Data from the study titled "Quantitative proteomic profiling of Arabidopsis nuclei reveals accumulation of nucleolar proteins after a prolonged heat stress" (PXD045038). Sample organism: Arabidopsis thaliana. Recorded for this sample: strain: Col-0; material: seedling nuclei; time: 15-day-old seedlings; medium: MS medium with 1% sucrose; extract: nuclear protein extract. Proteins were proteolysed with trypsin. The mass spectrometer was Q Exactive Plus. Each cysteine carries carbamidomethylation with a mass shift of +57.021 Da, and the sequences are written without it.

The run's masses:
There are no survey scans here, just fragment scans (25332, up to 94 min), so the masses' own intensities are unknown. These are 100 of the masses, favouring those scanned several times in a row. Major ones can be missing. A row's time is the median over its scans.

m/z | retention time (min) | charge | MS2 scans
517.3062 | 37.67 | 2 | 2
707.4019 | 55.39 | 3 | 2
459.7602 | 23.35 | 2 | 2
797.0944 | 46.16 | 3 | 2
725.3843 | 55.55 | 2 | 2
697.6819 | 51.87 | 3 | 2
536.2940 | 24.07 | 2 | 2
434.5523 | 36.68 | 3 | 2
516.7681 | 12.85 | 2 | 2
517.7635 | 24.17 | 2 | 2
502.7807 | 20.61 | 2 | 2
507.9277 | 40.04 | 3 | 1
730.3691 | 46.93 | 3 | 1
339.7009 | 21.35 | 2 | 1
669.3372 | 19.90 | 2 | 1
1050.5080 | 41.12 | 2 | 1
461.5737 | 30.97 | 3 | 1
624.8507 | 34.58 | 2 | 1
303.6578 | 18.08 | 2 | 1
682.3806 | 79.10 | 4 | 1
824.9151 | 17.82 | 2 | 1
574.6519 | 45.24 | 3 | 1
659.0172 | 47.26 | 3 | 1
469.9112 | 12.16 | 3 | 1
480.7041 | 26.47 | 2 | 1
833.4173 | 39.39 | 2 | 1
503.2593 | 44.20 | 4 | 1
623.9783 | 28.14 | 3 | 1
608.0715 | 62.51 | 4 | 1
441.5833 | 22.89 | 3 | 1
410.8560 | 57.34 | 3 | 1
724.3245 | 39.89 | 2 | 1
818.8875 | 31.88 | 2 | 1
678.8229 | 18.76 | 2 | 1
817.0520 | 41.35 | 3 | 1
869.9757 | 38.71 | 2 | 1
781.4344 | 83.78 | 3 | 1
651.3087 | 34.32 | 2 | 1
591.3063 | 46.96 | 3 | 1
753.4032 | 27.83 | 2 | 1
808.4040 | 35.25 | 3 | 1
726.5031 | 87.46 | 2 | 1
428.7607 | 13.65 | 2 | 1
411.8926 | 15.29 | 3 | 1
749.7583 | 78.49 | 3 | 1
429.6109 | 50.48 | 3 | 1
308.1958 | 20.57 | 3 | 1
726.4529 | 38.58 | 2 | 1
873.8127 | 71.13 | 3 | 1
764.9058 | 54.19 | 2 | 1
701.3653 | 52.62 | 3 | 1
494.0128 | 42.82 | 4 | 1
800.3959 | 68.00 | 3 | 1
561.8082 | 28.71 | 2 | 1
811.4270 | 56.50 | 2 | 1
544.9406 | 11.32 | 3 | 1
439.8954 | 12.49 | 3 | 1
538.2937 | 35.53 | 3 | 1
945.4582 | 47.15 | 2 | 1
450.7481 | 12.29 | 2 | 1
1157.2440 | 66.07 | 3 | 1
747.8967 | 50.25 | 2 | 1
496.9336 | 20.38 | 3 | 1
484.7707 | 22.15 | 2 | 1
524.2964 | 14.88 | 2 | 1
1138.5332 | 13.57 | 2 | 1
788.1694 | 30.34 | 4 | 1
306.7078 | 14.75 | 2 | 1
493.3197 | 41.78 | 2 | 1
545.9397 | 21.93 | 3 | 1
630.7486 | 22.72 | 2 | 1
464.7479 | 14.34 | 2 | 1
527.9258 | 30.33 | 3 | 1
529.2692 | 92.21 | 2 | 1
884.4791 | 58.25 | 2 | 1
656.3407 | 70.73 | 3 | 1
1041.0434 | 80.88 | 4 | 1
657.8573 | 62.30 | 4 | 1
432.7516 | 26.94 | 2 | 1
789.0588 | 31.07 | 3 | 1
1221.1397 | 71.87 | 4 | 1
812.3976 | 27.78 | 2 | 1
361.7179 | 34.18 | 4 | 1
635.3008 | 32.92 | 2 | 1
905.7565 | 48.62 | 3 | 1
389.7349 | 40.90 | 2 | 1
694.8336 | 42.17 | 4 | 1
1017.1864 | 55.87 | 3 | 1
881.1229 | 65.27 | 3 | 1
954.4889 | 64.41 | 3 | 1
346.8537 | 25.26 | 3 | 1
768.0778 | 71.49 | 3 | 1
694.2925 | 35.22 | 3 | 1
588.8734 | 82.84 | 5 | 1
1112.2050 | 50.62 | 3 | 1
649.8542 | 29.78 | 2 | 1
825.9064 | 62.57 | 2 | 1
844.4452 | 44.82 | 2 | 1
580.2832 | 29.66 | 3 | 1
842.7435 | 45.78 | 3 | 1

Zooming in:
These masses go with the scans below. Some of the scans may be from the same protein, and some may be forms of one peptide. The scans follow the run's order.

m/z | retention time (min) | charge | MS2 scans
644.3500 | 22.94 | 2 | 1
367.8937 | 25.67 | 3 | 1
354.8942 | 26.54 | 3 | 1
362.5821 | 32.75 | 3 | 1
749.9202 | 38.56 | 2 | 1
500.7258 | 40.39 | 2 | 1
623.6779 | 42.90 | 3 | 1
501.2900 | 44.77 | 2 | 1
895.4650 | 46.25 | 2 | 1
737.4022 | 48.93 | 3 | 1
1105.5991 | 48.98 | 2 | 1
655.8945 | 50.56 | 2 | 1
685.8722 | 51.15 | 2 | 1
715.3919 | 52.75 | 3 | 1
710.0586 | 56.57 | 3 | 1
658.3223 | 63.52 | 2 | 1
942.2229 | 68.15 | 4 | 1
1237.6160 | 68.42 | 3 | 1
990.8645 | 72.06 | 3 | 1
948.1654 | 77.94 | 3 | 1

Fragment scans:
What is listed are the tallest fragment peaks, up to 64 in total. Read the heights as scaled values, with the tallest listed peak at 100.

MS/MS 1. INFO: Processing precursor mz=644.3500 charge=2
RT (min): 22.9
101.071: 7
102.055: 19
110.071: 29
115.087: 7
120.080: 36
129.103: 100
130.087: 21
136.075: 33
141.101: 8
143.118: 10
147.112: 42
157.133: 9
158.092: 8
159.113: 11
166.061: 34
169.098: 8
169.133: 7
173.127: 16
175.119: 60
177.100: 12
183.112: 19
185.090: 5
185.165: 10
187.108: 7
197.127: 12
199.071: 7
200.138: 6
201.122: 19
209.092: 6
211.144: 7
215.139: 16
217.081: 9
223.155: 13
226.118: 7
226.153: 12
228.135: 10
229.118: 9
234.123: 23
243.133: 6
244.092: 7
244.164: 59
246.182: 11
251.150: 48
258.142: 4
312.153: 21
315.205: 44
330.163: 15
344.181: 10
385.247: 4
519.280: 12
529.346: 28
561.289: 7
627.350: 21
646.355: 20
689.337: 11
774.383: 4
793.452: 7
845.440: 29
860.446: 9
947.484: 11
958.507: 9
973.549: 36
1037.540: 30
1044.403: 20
Fragment ions: y1 +K = 147.112 | y2 +V = 246.182 | y5 +EAD = 561.289 | y6 +Q = 689.337 | y8 +GV = 845.440 | y9 +I = 958.507 | b2 +LS = 201.122 | b3 +E = 330.163 | y1-H2O = 129.103 | y1-NH3 = 130.087 | y3-NH3 = 344.181 | b2-H2O = 183.112 | b3-H2O = 312.153 | a2 = 173.127 | imm(Q) = 101.071 | imm(E) = 102.055
Best candidate: LSEIGVQEADVK
Confidence: strong
Runners-up: none
Source protein: Monodehydroascorbate reductase 3 (MDAR3, Q9SR59)

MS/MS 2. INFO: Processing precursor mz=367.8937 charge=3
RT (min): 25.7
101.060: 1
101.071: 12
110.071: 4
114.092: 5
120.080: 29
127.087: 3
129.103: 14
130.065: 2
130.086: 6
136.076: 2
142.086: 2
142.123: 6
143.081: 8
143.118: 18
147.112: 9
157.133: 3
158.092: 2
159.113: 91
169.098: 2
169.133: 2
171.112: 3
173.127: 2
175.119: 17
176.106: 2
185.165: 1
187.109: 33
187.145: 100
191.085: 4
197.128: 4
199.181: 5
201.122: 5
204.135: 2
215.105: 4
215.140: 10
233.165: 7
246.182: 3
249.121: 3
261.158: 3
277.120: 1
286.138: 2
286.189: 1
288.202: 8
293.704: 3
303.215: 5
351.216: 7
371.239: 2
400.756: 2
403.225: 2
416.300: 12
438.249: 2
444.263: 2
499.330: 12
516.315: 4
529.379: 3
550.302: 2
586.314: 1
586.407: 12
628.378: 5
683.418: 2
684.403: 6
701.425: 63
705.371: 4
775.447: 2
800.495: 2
Fragment ions: y1 +R = 175.119 | y2 +K = 303.215 | y3 +I = 416.300 | y6 +VGE = 701.425 | y6++ = 351.216 | y8++ +SS = 438.249 | y1-NH3 = 158.092 | y2-NH3 = 286.189 | y6-H2O = 683.418 | y6-NH3 = 684.403 | a2 = 199.181 | int. VGE = 286.138
Best candidate: LLSSVGEIKR
Confidence: very strong
Runners-up: none
Source protein: hypothetical protein (AT9943_LOCUS16128, A0A7G2EZL9)

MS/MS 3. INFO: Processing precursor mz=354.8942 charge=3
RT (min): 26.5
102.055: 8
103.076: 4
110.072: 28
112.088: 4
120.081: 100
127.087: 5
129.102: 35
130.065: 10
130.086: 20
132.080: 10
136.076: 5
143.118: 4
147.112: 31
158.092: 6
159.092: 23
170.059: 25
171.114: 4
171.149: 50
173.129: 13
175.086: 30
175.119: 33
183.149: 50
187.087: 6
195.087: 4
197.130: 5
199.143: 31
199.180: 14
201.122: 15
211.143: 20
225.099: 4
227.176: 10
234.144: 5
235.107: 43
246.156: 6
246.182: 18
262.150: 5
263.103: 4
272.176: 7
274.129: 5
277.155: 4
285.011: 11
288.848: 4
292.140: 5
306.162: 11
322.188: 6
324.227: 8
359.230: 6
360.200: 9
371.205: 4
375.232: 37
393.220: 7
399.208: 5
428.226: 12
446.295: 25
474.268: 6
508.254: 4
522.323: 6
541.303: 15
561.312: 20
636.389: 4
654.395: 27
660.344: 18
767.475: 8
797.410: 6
Fragment ions: y1 +K = 147.112 | y2 +S = 234.144 | y3 +H = 371.205 | y4 +G = 428.226 | y5 +I = 541.303 | y6 +I = 654.395 | y7 +I = 767.475 | y8+++ +P = 288.848 | b2 +VV = 199.143 | y1-H2O = 129.102 | y1-NH3 = 130.086 | y5-H2O++ = 262.150 | y6-H2O = 636.389 | y7-H2O++ = 375.232 | a2 = 171.149 | int. PII = 324.227 | imm(H) = 110.072
Best candidate: VVPIIIGHSK
Confidence: very weak
Runners-up: VVPIILGHSK [very weak]; VVPLILGHSK [very weak]
Leucine and isoleucine cannot be told apart here.
Source protein: Alpha/beta-Hydrolases superfamily protein (At1g29840, F4I353)

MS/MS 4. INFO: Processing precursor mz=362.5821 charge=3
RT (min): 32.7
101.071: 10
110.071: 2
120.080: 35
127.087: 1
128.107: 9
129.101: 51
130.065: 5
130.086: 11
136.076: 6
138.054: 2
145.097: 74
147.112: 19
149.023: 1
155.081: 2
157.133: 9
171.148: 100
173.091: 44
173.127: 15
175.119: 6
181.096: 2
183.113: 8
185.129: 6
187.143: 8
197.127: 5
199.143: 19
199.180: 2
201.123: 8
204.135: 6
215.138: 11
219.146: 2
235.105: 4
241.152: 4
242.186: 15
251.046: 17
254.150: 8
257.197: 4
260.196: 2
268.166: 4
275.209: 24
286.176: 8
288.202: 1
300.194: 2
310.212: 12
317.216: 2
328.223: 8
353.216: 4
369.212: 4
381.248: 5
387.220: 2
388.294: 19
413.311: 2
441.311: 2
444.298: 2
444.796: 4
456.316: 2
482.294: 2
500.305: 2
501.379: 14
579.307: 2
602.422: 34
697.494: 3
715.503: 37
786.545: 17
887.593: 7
Fragment ions: y1 +K = 147.112 | y2 +K = 275.209 | y3 +L = 388.294 | y4 +L = 501.379 | y5 +T = 602.422 | y6 +L = 715.503 | y7 +A = 786.545 | y8 +T = 887.593 | y8++ = 444.298 | b2 +VV = 199.143 | b3 +T = 300.194 | y1-H2O = 129.101 | y1-NH3 = 130.086 | y2-H2O = 257.197 | y6-H2O = 697.494 | b4-H2O = 353.216 | a2 = 171.148 | int. TA-CO = 145.097 | int. TA-H2O = 155.081 | int. AL-CO = 157.133 | int. TA = 173.091 | int. VT-CO = 173.127 | int. VT-H2O = 183.113 | int. AL = 185.129 | int. LT-CO = 187.143 | int. LT-H2O = 197.127 | int. VT = 201.123 | int. LT = 215.138 | int. LK = 242.186 | int. TAL-H2O = 268.166 | int. TAL = 286.176 | int. LTL-H2O = 310.212 | int. LTL = 328.223 | int. LTLL = 441.311 | int. TLLK = 456.316
Best candidate: VVTALTLLKK
Confidence: very strong
Runners-up: none
Source protein: Proteasome subunit beta type-7-B (PBB2, Q7DLS1)

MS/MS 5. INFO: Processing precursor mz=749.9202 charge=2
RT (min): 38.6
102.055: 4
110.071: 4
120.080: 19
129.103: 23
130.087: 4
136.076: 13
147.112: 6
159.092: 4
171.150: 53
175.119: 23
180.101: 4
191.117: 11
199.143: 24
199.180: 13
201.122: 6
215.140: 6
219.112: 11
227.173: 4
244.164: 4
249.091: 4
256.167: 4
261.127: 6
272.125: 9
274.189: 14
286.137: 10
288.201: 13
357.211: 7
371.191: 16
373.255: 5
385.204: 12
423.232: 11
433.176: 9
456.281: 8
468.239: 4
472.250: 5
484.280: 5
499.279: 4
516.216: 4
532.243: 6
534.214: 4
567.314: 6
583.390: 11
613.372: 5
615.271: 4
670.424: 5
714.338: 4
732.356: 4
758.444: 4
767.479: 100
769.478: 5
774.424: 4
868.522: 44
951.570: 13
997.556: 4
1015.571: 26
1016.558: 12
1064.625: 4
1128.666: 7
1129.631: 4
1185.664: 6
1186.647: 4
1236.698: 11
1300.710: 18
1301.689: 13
Fragment ions: y1 +R = 175.119 | y2 +V = 274.189 | y3 +V = 373.255 | y5 +PL = 583.390 | y6 +S = 670.424 | y7 +P = 767.479 | y8 +T = 868.522 | y9 +M(ox) = 1015.571 | y10 +L = 1128.666 | y12 +GD = 1300.710 | b2 +VV = 199.143 | b3 +G = 256.167 | b4 +D = 371.191 | b5 +L = 484.280 | b7 +M(ox)T = 732.356 | y9-CH4SO = 951.570 | y9-H2O = 997.556 | y9-H2O++ = 499.279 | y12-CH4SO = 1236.698 | b6-CH4SO = 567.314 | b7-H2O = 714.338 | a2 = 171.150 | a5 = 456.281 | int. M(ox)T = 249.091 | int. LM(ox) = 261.127 | int. VGD = 272.125 | int. GDLM(ox) = 433.176
Best candidate: VVGDLM(ox)TPSPLVVR
Confidence: very strong
Runners-up: none
Source protein: CBS domain-containing protein CBSX2, chloroplastic (CBSX2, Q9C5D0)

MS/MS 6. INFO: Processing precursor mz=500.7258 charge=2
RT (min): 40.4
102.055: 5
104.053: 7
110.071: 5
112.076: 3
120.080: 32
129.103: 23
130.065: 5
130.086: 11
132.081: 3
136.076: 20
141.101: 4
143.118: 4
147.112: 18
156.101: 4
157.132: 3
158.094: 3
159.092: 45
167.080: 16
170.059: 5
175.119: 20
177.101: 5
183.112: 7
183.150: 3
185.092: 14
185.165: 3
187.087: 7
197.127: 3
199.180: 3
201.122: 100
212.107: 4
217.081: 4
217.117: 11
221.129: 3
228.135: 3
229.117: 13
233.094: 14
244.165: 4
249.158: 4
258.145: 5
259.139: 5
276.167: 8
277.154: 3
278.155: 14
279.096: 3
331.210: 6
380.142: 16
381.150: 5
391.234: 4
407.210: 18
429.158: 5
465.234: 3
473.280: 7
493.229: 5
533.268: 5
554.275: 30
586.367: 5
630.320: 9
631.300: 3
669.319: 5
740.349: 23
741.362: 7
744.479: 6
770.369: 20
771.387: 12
Fragment ions: y1 +R = 175.119 | y2 +T = 276.167 | y3 +M = 407.210 | y4 +F = 554.275 | y5 +W = 740.349 | y1-NH3 = 158.094 | y2-NH3 = 259.139 | b3-H2O = 429.158 | a1 = 102.055 | a2 = 233.094 | imm(M) = 104.053 | imm(F) = 120.080 | imm(W) = 159.092
Best candidate: EMWFMTR
Confidence: strong
Runners-up: none
Source protein: 1,4-dihydroxy-2-naphthoyl-CoA synthase, peroxisomal (MENB, Q8GYN9)

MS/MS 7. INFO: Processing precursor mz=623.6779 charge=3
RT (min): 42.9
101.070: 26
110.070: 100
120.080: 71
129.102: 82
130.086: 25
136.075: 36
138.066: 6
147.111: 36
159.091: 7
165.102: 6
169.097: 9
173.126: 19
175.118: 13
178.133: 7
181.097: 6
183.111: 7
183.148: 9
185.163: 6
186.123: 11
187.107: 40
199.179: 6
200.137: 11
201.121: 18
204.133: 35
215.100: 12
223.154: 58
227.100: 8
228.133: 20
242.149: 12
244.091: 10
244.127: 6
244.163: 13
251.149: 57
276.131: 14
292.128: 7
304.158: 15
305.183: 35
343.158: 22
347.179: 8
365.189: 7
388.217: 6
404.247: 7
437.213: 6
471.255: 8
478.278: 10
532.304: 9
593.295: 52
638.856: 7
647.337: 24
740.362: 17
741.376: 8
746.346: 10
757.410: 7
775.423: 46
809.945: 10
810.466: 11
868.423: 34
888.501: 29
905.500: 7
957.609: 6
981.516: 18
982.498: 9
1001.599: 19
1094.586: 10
Fragment ions: y1 +K = 147.111 | y2 +G = 204.133 | y3 +T = 305.183 | y4 +V = 404.247 | y5 +Q = 532.304 | y6 +D = 647.337 | y7 +K = 775.423 | y7++ = 388.217 | y8 +I = 888.501 | y9 +L = 1001.599 | y11++ +FQ = 638.856 | y14++ +NLD = 809.945 | b2 +HL = 251.149 | b3 +N = 365.189 | b4 +L = 478.278 | b5 +D = 593.295 | b6 +F = 740.362 | b7 +Q = 868.423 | b8 +L = 981.516 | b9 +I = 1094.586 | y1-H2O = 129.102 | y1-NH3 = 130.086 | y2-H2O = 186.123 | y2-NH3 = 187.107 | y7-H2O = 757.410 | b3-H2O = 347.179 | a2 = 223.154 | int. VT-CO = 173.126 | int. VT-H2O = 183.111 | int. LN-CO = 200.137 | int. VT = 201.121 | int. LN = 228.133 | int. QL = 242.149 | int. DQ = 244.091 | int. KD = 244.127 | int. FQ = 276.131 | int. NLD = 343.158 | int. KDQV = 471.255 | imm(Q) = 101.070 | imm(H) = 110.070 | imm(F) = 120.080
Best candidate: HLNLDFQLIKDQVTGK
Confidence: very strong
Runners-up: none
Source protein: Large ribosomal subunit protein uL6x (RPL9D, Q9SZX9)

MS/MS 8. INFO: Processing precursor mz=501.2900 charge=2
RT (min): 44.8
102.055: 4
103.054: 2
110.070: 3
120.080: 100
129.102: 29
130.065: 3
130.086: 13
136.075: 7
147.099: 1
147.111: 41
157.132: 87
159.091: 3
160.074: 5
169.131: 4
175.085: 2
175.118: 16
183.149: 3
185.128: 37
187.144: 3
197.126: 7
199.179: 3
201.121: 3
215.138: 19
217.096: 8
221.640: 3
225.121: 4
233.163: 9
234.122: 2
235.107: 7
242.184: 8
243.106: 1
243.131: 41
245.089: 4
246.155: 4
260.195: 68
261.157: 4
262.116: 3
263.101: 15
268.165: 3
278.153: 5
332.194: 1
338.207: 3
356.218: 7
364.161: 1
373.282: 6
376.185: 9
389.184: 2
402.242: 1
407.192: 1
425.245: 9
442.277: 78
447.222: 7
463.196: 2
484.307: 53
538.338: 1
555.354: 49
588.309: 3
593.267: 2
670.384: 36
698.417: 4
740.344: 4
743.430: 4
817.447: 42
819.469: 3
Fragment ions: y1 +R = 175.118 | y2 +A = 246.155 | y4 +PV = 442.277 | y4++ = 221.640 | y5 +I = 555.354 | y6 +D = 670.384 | y7 +F = 817.447 | b2 +AL = 185.128 | b3 +F = 332.194 | b4 +D = 447.222 | y4-NH3 = 425.245 | y5-NH3 = 538.338 | a2 = 157.132 | int. PV-CO = 169.131 | int. PV = 197.126 | int. LF-CO = 233.163 | int. FD-CO = 235.107 | int. LF = 261.157 | int. FD = 263.101 | int. PVA = 268.165 | int. LFD = 376.185 | imm(F) = 120.080
Best candidate: ALFDIPVAR
Confidence: very strong
Runners-up: none
Source protein: Nascent polypeptide-associated complex subunit beta (AT9943_LOCUS1548, A0A7G2DUG9)

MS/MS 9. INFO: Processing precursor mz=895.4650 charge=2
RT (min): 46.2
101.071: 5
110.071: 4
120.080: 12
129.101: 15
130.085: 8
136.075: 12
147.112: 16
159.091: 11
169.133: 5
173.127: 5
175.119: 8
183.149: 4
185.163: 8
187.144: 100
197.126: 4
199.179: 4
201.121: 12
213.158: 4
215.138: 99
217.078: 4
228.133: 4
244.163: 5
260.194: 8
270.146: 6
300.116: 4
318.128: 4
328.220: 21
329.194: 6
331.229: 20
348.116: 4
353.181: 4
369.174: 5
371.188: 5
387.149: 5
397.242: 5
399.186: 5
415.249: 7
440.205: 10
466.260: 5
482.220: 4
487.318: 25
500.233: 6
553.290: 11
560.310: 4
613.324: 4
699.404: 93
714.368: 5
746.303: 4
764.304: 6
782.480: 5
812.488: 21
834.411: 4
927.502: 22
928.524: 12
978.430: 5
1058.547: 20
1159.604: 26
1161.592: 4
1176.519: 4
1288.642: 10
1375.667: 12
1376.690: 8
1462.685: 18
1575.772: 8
Fragment ions: y1 +K = 147.112 | y2 +I = 260.194 | y3 +A = 331.229 | y5 +GV = 487.318 | y7 +PD = 699.404 | y8 +I = 812.488 | y9 +D = 927.502 | y10 +M = 1058.547 | y11 +T = 1159.604 | y12 +E = 1288.642 | y13 +S = 1375.667 | y14 +S = 1462.685 | y15 +L = 1575.772 | b2 +TI = 215.138 | b3 +L = 328.220 | b4 +S = 415.249 | b9 = 978.430 | y1-H2O = 129.101 | y1-NH3 = 130.085 | b2-H2O = 197.126 | b4-H2O = 397.242 | b6-H2O = 613.324 | b7-H2O = 714.368 | a2 = 187.144 | int. LS-CO = 173.127 | int. LS = 201.121 | int. SE = 217.078 | int. GVA = 228.133 | int. SET-H2O = 300.116 | int. SET = 318.128 | int. TMD = 348.116 | int. PDGV = 369.174 | int. PDGVAI = 553.290
Best candidate: TILSSETMDIPDGVAIK
Confidence: very strong
Runners-up: none
Source protein: Large ribosomal subunit protein uL6x (RPL9D, Q9SZX9)

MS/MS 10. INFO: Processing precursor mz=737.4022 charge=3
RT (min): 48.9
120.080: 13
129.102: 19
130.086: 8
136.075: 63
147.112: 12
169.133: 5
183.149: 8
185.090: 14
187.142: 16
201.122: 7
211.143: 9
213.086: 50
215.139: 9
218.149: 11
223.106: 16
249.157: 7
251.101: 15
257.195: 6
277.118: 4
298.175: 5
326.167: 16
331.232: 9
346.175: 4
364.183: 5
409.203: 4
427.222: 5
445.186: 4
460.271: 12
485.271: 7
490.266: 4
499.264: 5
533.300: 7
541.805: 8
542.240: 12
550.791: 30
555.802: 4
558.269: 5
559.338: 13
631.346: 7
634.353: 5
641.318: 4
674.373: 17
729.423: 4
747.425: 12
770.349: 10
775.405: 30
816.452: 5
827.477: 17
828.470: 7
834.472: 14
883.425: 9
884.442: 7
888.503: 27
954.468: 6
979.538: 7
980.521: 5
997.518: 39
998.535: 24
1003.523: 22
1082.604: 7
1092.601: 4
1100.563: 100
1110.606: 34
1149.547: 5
Fragment ions: y1 +K = 147.112 | y2 +A = 218.149 | y3 +L = 331.232 | y4 +E = 460.271 | y5 +V = 559.338 | y6 +D = 674.373 | y7 +T = 775.405 | y8 +L = 888.503 | y9 +D = 1003.523 | y10 +P = 1100.563 | y10++ = 550.791 | b2 +KK = 257.195 | b2++ = 129.102 | b4 +FE = 533.300 | b5 +T = 634.353 | b6 +L = 747.425 | b7 +S = 834.472 | b8 +Y = 997.518 | b8++ = 499.264 | b9 +L = 1110.606 | b9++ = 555.802 | y1-NH3 = 130.086 | y2-NH3 = 201.122 | b6-H2O = 729.423 | b7-H2O = 816.452 | b8-H2O = 979.538 | b8-NH3 = 980.521 | b8-H2O++ = 490.266 | b9-H2O = 1092.601 | int. LP-CO = 183.149 | int. PD-CO = 185.090 | int. TL-CO = 187.142 | int. LP = 211.143 | int. PD = 213.086 | int. TL = 215.139 | int. SY-CO = 223.106 | int. SY = 251.101 | int. FE = 277.118 | int. LPD = 326.167 | int. LSY-H2O = 346.175 | int. LSY = 364.183 | int. DLTD = 445.186 | int. PDLTD = 542.240 | imm(F) = 120.080 | imm(Y) = 136.075
Best candidate: KKFETLSYLPDLTDVELAK
Confidence: very strong
Runners-up: none
Source protein: Ribulose bisphosphate carboxylase small subunit 1B, chloroplastic (RBCS-1B, P10796)

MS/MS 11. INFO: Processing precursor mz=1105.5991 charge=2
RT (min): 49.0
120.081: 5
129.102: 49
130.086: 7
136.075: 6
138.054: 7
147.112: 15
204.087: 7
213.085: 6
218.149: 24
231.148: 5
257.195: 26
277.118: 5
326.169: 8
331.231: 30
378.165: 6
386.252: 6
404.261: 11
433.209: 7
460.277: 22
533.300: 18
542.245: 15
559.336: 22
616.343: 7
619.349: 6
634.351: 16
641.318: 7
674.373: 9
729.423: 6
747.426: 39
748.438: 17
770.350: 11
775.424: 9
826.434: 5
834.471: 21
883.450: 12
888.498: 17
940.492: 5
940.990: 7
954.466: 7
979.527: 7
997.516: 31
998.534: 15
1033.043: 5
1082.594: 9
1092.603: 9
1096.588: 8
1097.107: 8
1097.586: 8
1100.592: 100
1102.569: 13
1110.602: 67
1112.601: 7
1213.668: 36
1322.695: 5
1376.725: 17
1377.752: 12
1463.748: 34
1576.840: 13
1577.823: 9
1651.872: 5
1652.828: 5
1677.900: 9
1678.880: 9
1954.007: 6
The same neutral mass as scan 10, at another charge and at about the same time. The peaks in common include scan 10's b9, y1, y2, y3, y4, y5, y6 and y8.
Fragment ions: y1 +K = 147.112 | y2 +A = 218.149 | y3 +L = 331.231 | y4 +E = 460.277 | y5 +V = 559.336 | y6 +D = 674.373 | y7 +T = 775.424 | y8 +L = 888.498 | y10 +PD = 1100.592 | y11 +L = 1213.668 | y12 +Y = 1376.725 | y13 +S = 1463.748 | y14 +L = 1576.840 | y15 +T = 1677.900 | y17 +FE = 1954.007 | b2 +KK = 257.195 | b3 +F = 404.261 | b4 +E = 533.300 | b5 +T = 634.351 | b6 +L = 747.426 | b7 +S = 834.471 | b8 +Y = 997.516 | b9 +L = 1110.602 | b11 +PD = 1322.695 | b14 +LTD = 1651.872 | b14++ = 826.434 | b16++ +VE = 940.492 | y1-H2O = 129.102 | y1-NH3 = 130.086 | y10-H2O = 1082.594 | y18-NH3++ = 1033.043 | b3-H2O = 386.252 | b5-H2O = 616.343 | b6-H2O = 729.423 | b8-H2O = 979.527 | b9-H2O = 1092.603 | precursor-H2O++ = 1096.588 | precursor-NH3++ = 1097.107 | int. PD = 213.085 | int. FE = 277.118 | int. LPD = 326.169 | int. FET = 378.165 | int. PDLTD = 542.245 | imm(F) = 120.081 | imm(Y) = 136.075 | b16++ 13C = 940.990
Best candidate: KKFETLSYLPDLTDVELAK
Confidence: very strong
Runners-up: none
Source protein: Ribulose bisphosphate carboxylase small subunit 1B, chloroplastic (RBCS-1B, P10796)

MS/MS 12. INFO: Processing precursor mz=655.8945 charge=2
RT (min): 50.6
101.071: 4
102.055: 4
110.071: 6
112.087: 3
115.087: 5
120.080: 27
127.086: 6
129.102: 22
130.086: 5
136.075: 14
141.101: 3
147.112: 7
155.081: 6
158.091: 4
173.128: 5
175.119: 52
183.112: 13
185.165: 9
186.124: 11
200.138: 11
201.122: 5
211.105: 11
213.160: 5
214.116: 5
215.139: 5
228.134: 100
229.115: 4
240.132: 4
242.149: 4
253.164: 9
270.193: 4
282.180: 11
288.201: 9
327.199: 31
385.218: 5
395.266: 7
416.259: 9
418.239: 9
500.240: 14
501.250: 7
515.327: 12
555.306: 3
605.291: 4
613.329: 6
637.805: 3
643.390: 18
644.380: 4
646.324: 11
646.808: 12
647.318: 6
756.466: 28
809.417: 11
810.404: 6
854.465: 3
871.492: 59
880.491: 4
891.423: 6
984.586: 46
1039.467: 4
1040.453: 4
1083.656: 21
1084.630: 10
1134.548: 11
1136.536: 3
Fragment ions: y1 +R = 175.119 | y2 +I = 288.201 | y3 +Q = 416.259 | y4 +V = 515.327 | y5 +Q = 643.390 | y6 +L = 756.466 | y7 +D = 871.492 | y8 +L = 984.586 | y9 +V = 1083.656 | b2 +LN = 228.134 | b3 +V = 327.199 | b5 +LD = 555.306 | y1-NH3 = 158.091 | y2-H2O = 270.193 | y7-NH3 = 854.465 | b2-NH3 = 211.105 | a2 = 200.138 | int. VL-CO = 185.165 | int. NV-CO = 186.124 | int. VL = 213.160 | int. NV = 214.116 | int. LQ = 242.149 | imm(Q) = 101.071 | imm(R-NH3) = 112.087
Best candidate: LNVLDLQVQIR
Confidence: very strong
Runners-up: none
Source protein: 1,4-dihydroxy-2-naphthoyl-CoA synthase, peroxisomal (MENB, Q8GYN9)

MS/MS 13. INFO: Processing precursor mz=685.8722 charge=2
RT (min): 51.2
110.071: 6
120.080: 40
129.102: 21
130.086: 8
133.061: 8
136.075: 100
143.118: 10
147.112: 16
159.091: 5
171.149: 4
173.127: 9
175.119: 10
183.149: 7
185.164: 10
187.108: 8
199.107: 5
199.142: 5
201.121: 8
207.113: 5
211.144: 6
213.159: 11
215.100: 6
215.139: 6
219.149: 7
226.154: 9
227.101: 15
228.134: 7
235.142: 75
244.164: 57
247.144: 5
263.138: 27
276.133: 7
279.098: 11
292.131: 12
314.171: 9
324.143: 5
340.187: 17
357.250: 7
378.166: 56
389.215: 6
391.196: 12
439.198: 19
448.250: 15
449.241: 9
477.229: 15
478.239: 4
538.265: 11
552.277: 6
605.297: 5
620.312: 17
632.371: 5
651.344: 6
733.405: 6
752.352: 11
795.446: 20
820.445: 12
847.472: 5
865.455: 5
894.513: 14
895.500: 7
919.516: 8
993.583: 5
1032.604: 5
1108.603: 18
Fragment ions: y1 +K = 147.112 | y2 +P = 244.164 | y3 +I = 357.250 | y5 +QF = 632.371 | y6 +Y = 795.446 | y7 +V = 894.513 | y8 +V = 993.583 | y9 +D = 1108.603 | b2 +VY = 263.138 | b3 +D = 378.166 | b4 +V = 477.229 | y1-H2O = 129.102 | y1-NH3 = 130.086 | y2-H2O = 226.154 | a2 = 235.142 | a4 = 449.241 | int. VV-CO = 171.149 | int. IP-CO = 183.149 | int. VV = 199.142 | int. IP = 211.144 | int. QF = 276.133 | int. YD = 279.098 | int. YQ = 292.131 | int. DVV = 314.171 | int. QFI = 389.215 | int. VYQ = 391.196 | int. YQF = 439.198 | int. VYQF = 538.265 | int. YQFI = 552.277 | imm(F) = 120.080 | imm(Y) = 136.075
Best candidate: VYDVVYQFIPK
Confidence: very strong
Runners-up: none
Source protein: Bet v I/Major latex protein domain-containing protein (At4g23680, A0A178V4S8)

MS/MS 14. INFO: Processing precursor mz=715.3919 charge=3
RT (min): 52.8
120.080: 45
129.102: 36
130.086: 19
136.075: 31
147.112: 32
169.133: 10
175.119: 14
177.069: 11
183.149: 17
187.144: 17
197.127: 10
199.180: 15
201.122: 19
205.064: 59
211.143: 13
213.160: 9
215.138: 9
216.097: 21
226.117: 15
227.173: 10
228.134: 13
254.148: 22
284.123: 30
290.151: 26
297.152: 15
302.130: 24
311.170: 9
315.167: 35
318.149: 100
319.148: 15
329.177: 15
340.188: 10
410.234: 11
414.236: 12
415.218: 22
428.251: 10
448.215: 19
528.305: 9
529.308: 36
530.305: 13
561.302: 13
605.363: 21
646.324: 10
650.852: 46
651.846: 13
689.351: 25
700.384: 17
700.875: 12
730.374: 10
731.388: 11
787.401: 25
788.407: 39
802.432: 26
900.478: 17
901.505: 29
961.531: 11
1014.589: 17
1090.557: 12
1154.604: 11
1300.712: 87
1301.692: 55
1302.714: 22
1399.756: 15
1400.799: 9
Fragment ions: y1 +K = 147.112 | y8 = 961.531 | y9 +E = 1090.557 | y11 +PL = 1300.712 | y11++ = 650.852 | y12 +V = 1399.756 | y12++ = 700.384 | b2 +M(ox)G = 205.064 | b3 +L = 318.149 | b6 +INT = 646.324 | y1-H2O = 129.102 | y1-NH3 = 130.086 | b3-CH4SO = 254.148 | a2 = 177.069 | a3 = 290.151 | int. NTV = 315.167 | int. PLE = 340.188 | int. NTVV = 414.236 | int. INTV = 428.251
Best candidate: M(ox)GLINTVVPLEDLEKETVK
Confidence: strong
Runners-up: none
Source protein: 1,4-dihydroxy-2-naphthoyl-CoA synthase, peroxisomal (MENB, Q8GYN9)

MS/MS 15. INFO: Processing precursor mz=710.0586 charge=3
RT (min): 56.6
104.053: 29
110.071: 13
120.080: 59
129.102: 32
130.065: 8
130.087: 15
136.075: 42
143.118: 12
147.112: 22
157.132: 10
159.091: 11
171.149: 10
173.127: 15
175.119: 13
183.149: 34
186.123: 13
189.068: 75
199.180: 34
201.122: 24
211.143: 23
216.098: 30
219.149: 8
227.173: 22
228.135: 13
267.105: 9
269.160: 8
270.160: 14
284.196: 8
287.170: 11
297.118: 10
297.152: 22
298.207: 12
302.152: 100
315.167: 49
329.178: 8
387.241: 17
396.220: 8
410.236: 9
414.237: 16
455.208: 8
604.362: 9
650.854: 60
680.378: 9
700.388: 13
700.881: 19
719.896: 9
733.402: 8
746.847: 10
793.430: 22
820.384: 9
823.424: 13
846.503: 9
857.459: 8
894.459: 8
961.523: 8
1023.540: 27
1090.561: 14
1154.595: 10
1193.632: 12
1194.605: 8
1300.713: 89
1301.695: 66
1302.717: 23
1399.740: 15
Compared with scan 14, the neutral mass is about 16.00 Da lighter. Recurring here: scan 14's y1, y8, y9, y11, y11++ and y12++. Moved by the same mass: that scan's b2 to 189.068, b3 to 302.152.
Fragment ions: y1 +K = 147.112 | y5 = 604.362 | y6 +E = 733.402 | y7 +L = 846.503 | y8 +D = 961.523 | y9 +E = 1090.561 | y11 +PL = 1300.713 | y11++ = 650.854 | y12++ +V = 700.388 | y15++ +NTV = 857.459 | b2 +MG = 189.068 | b3 +L = 302.152 | y1-H2O = 129.102 | y1-NH3 = 130.087 | int. GLI = 284.196 | int. NTV-H2O = 297.152 | int. NTV = 315.167 | int. INT = 329.178 | imm(M) = 104.053
Best candidate: MGLINTVVPLEDLEKETVK
Confidence: very strong
Runners-up: none
Source protein: 1,4-dihydroxy-2-naphthoyl-CoA synthase, peroxisomal (MENB, Q8GYN9)

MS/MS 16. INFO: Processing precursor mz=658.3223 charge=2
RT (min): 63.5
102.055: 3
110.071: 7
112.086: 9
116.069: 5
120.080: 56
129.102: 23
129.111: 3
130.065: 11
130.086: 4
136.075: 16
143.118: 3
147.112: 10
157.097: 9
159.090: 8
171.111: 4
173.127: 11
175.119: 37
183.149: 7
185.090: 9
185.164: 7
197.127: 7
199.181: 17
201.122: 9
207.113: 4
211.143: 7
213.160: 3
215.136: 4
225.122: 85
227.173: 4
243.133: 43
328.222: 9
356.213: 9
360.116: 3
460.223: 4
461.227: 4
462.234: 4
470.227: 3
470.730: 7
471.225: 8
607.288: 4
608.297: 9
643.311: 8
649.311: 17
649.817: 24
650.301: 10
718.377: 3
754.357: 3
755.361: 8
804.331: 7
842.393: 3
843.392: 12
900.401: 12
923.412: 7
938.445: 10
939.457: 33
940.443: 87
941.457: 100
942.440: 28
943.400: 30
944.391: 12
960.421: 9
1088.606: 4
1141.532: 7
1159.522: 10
Fragment ions: -
Best candidate: unassigned

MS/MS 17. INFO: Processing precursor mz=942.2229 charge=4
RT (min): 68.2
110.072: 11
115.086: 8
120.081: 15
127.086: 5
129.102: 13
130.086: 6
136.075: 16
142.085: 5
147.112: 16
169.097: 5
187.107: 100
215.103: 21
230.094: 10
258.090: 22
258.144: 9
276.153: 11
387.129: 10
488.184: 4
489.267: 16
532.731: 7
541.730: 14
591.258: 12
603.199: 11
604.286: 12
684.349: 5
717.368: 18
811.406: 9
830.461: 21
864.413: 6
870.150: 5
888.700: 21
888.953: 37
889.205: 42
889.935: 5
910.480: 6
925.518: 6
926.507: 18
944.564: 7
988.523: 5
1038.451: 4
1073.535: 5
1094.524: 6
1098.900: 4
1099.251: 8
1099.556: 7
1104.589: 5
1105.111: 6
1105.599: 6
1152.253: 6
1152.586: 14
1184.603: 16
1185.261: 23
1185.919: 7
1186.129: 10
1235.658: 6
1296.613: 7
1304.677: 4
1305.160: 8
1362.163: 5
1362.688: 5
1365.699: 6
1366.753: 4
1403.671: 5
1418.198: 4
Fragment ions: y1 +K = 147.112 | y2 +E = 276.153 | y4 +NV = 489.267 | y5 +D = 604.286 | y6 +I = 717.368 | y7 +L = 830.461 | y12 = 1365.699 | y19++ = 1104.589 | y20++ +Y = 1186.129 | y21++ +V = 1235.658 | y28+++ = 1098.900 | y29+++ +C = 1152.253 | y30+++ +P = 1184.603 | y30++++ = 888.700 | b2 +DV = 215.103 | y1-H2O = 129.102 | y1-NH3 = 130.086 | y2-H2O = 258.144 | y8-H2O = 925.518 | y8-NH3 = 926.507 | b24-NH3++ = 1403.671 | a2 = 187.107 | int. PC-CO = 230.094 | int. PC = 258.090 | int. PCE = 387.129 | imm(H) = 110.072 | imm(F) = 120.081 | imm(Y) = 136.075 | y30++++ 13C = 888.953 | y30++++ 13C2 = 889.205 | y29+++ 13C = 1152.586
Best candidate: DVPCETDQLTHVYTFILRPDATYSILIDNVEK
Confidence: strong
Runners-up: none
Source protein: Calreticulin-2 (CRT2, Q38858)
Another precursor seems to contribute: FSQM(ox)FHLMPTPQGSFYVFNDIFR, 3+, precursor 942.44. Ions: y6 = 811.406 | y7 = 910.480 | b8 = 1038.451 | y8 = 1073.535

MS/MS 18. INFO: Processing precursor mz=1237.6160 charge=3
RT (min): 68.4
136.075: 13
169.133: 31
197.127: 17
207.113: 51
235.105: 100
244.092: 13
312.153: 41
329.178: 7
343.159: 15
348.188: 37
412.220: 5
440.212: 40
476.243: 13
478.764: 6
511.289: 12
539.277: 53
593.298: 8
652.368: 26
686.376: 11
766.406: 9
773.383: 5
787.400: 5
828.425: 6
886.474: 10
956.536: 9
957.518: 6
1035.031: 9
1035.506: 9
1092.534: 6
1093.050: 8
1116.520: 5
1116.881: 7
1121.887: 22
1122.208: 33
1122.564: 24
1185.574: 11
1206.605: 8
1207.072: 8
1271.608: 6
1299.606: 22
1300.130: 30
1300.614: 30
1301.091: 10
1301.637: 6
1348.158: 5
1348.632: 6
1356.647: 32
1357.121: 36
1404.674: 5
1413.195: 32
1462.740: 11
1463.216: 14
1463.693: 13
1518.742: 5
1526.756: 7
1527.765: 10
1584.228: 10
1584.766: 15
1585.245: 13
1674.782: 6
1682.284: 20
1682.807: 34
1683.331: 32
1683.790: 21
Fragment ions: y5 = 476.243 | y7 +PI = 686.376 | y9 +RN = 956.536 | y9++ = 478.764 | y11 +ND = 1185.574 | y11++ = 593.298 | y12 +D = 1300.614 | y15++ +EIL = 828.425 | y18++ +QWV = 1035.031 | y19++ +D = 1092.534 | y21++ +EV = 1206.605 | y23++ +GE = 1299.606 | y24++ +N = 1356.647 | y25++ +I = 1413.195 | y26++ +V = 1462.740 | y27++ +Q = 1526.756 | y30+++ +PVD = 1121.887 | b2 +AY = 235.105 | b3 +I = 348.188 | b7 = 787.400 | b8 +V = 886.474 | b14 = 1527.765 | y24-NH3++ = 1348.158 | y25-NH3++ = 1404.674 | a2 = 207.113 | int. PV-CO = 169.133 | int. PV = 197.127 | int. DQ = 244.092 | int. PVD = 312.153 | int. VDQ = 343.159 | int. PVDQ = 440.212 | int. PVDQVI = 652.368 | imm(Y) = 136.075
Best candidate: AYIPVDQVINGEEVDQWVEILDNDRNPIQGGSK
Confidence: very strong
Runners-up: none
Source protein: Phospholipase D alpha 1 (PLDALPHA1, Q38882)

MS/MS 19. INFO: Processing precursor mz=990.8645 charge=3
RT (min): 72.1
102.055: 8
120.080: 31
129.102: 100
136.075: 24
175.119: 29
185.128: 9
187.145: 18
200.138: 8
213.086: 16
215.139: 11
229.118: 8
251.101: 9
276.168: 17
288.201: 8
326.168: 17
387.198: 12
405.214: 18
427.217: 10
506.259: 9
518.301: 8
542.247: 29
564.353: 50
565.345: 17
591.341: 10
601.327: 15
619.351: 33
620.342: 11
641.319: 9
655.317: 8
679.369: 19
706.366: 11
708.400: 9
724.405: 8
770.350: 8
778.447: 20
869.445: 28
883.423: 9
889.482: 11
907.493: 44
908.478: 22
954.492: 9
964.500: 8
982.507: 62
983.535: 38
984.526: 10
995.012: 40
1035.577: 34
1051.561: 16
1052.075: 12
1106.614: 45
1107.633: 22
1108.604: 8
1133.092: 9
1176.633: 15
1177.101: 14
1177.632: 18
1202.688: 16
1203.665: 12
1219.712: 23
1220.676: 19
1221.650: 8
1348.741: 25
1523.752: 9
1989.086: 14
Fragment ions: y1 +R = 175.119 | y2 +L = 288.201 | y4 +YL = 564.353 | y5 +D = 679.369 | y6 +V = 778.447 | y7 +E = 907.493 | y8 +K = 1035.577 | y8++ = 518.301 | y9 +A = 1106.614 | y10 +L = 1219.712 | y11 +E = 1348.741 | y12++ +V = 724.405 | y17 = 1989.086 | y17++ = 995.012 | y18++ +L = 1051.561 | y19++ +Y = 1133.092 | y20++ +S = 1176.633 | b2 +KF = 276.168 | b3 +E = 405.214 | b4 +T = 506.259 | b5 +L = 619.351 | b6 +S = 706.366 | b7 +Y = 869.445 | b8 +L = 982.507 | b13 = 1523.752 | y7-H2O = 889.482 | y10-NH3 = 1202.688 | b3-H2O = 387.198 | b5-H2O = 601.327 | b8-H2O = 964.500 | int. LA = 185.128 | int. TL-CO = 187.145 | int. AK = 200.138 | int. PD = 213.086 | int. TL = 215.139 | int. DL = 229.118 | int. SY = 251.101 | int. LPD = 326.168 | int. PDLT = 427.217 | int. PDLTD = 542.247 | imm(E) = 102.055 | imm(F) = 120.080 | imm(Y) = 136.075
Best candidate: KFETLSYLPDLTDVELAKEVDYLLR
Confidence: very strong
Runners-up: none
Source protein: Ribulose bisphosphate carboxylase small subunit 1B, chloroplastic (RBCS-1B, P10796)

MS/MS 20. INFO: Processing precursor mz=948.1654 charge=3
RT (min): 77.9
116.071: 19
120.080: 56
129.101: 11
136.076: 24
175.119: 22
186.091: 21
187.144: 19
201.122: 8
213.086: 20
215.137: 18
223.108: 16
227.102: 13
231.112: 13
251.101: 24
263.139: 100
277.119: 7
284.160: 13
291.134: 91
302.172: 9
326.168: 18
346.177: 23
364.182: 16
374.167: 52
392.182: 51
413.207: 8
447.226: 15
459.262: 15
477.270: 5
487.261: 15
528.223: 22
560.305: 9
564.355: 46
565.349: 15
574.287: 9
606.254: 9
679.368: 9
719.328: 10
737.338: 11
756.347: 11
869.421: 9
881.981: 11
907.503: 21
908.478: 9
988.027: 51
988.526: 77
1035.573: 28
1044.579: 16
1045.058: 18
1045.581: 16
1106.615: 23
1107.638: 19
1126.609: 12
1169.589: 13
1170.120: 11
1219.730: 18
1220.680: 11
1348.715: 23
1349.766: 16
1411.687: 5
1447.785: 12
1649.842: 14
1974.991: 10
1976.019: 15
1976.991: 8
Compared with scan 19, this peptide measures about 128.10 Da lighter. The peaks in common include that scan's y1, y4, y5, y7, y8 and y9. Shifted by that mass: scan 19's b3 to 277.119 (b2 here).
Fragment ions: y1 +R = 175.119 | y4 +YLL = 564.355 | y5 +D = 679.368 | y7 +EV = 907.503 | y8 +K = 1035.573 | y9 +A = 1106.615 | b2 +FE = 277.119 | imm(F) = 120.080 | imm(Y) = 136.076
Best candidate: FETLSYLPDLTDVELAKEVDYLLR
Confidence: strong
Runners-up: none
Source protein: Ribulose bisphosphate carboxylase small subunit 1B, chloroplastic (RBCS-1B, P10796)

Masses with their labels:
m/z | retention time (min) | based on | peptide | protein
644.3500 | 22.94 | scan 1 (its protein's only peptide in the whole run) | LSEIGVQEADVK | MDAR3 (rests on one peptide)
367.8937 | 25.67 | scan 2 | LLSSVGEIKR | hypothetical protein (A0A7G2EZL9)
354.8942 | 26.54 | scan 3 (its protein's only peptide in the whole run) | VVPIIIGHSK (I or L uncertain) | Alpha/beta-Hydrolases superfamily protein (F4I353) (rests on one peptide)
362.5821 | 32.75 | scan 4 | VVTALTLLKK | PBB2
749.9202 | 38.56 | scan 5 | VVGDLM(ox)TPSPLVVR | CBSX2
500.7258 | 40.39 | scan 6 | EMWFMTR | MENB
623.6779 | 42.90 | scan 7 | HLNLDFQLIKDQVTGK | RPL9D
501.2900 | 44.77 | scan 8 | ALFDIPVAR | Nascent polypeptide-associated complex subunit beta (A0A7G2DUG9)
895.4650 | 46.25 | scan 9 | TILSSETMDIPDGVAIK | RPL9D
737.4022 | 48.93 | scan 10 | KKFETLSYLPDLTDVELAK | RBCS-1B
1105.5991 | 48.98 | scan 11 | KKFETLSYLPDLTDVELAK | RBCS-1B
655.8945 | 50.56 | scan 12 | LNVLDLQVQIR | MENB
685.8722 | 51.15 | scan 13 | VYDVVYQFIPK | Bet v I/Major latex protein domain-containing protein (A0A178V4S8)
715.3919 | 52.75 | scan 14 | M(ox)GLINTVVPLEDLEKETVK | MENB
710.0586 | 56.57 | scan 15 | MGLINTVVPLEDLEKETVK | MENB
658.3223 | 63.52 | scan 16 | not assigned | -
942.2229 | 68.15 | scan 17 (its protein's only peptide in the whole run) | DVPCETDQLTHVYTFILRPDATYSILIDNVEK | CRT2 (rests on one peptide)
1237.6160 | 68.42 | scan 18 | AYIPVDQVINGEEVDQWVEILDNDRNPIQGGSK | PLDALPHA1
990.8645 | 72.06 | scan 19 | KFETLSYLPDLTDVELAKEVDYLLR | RBCS-1B
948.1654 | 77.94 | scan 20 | FETLSYLPDLTDVELAKEVDYLLR | RBCS-1B

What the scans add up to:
- Scans 6, 12, 14 and 15: 3 peptides of 1,4-dihydroxy-2-naphthoyl-CoA synthase, peroxisomal (MENB, Q8GYN9). These scans cover residues 158-168, 234-240 and 250-268 of its 337 residues.
- Scans 7 and 9: 2 peptides of Large ribosomal subunit protein uL6x (RPL9D, Q9SZX9). These scans cover residues 3-19 and 40-55 of its 194 residues.
- Scans 10, 11, 19 and 20: 3 peptides of Ribulose bisphosphate carboxylase small subunit 1B, chloroplastic (RBCS-1B, P10796). These scans cover residues 65-90 of its 181 residues.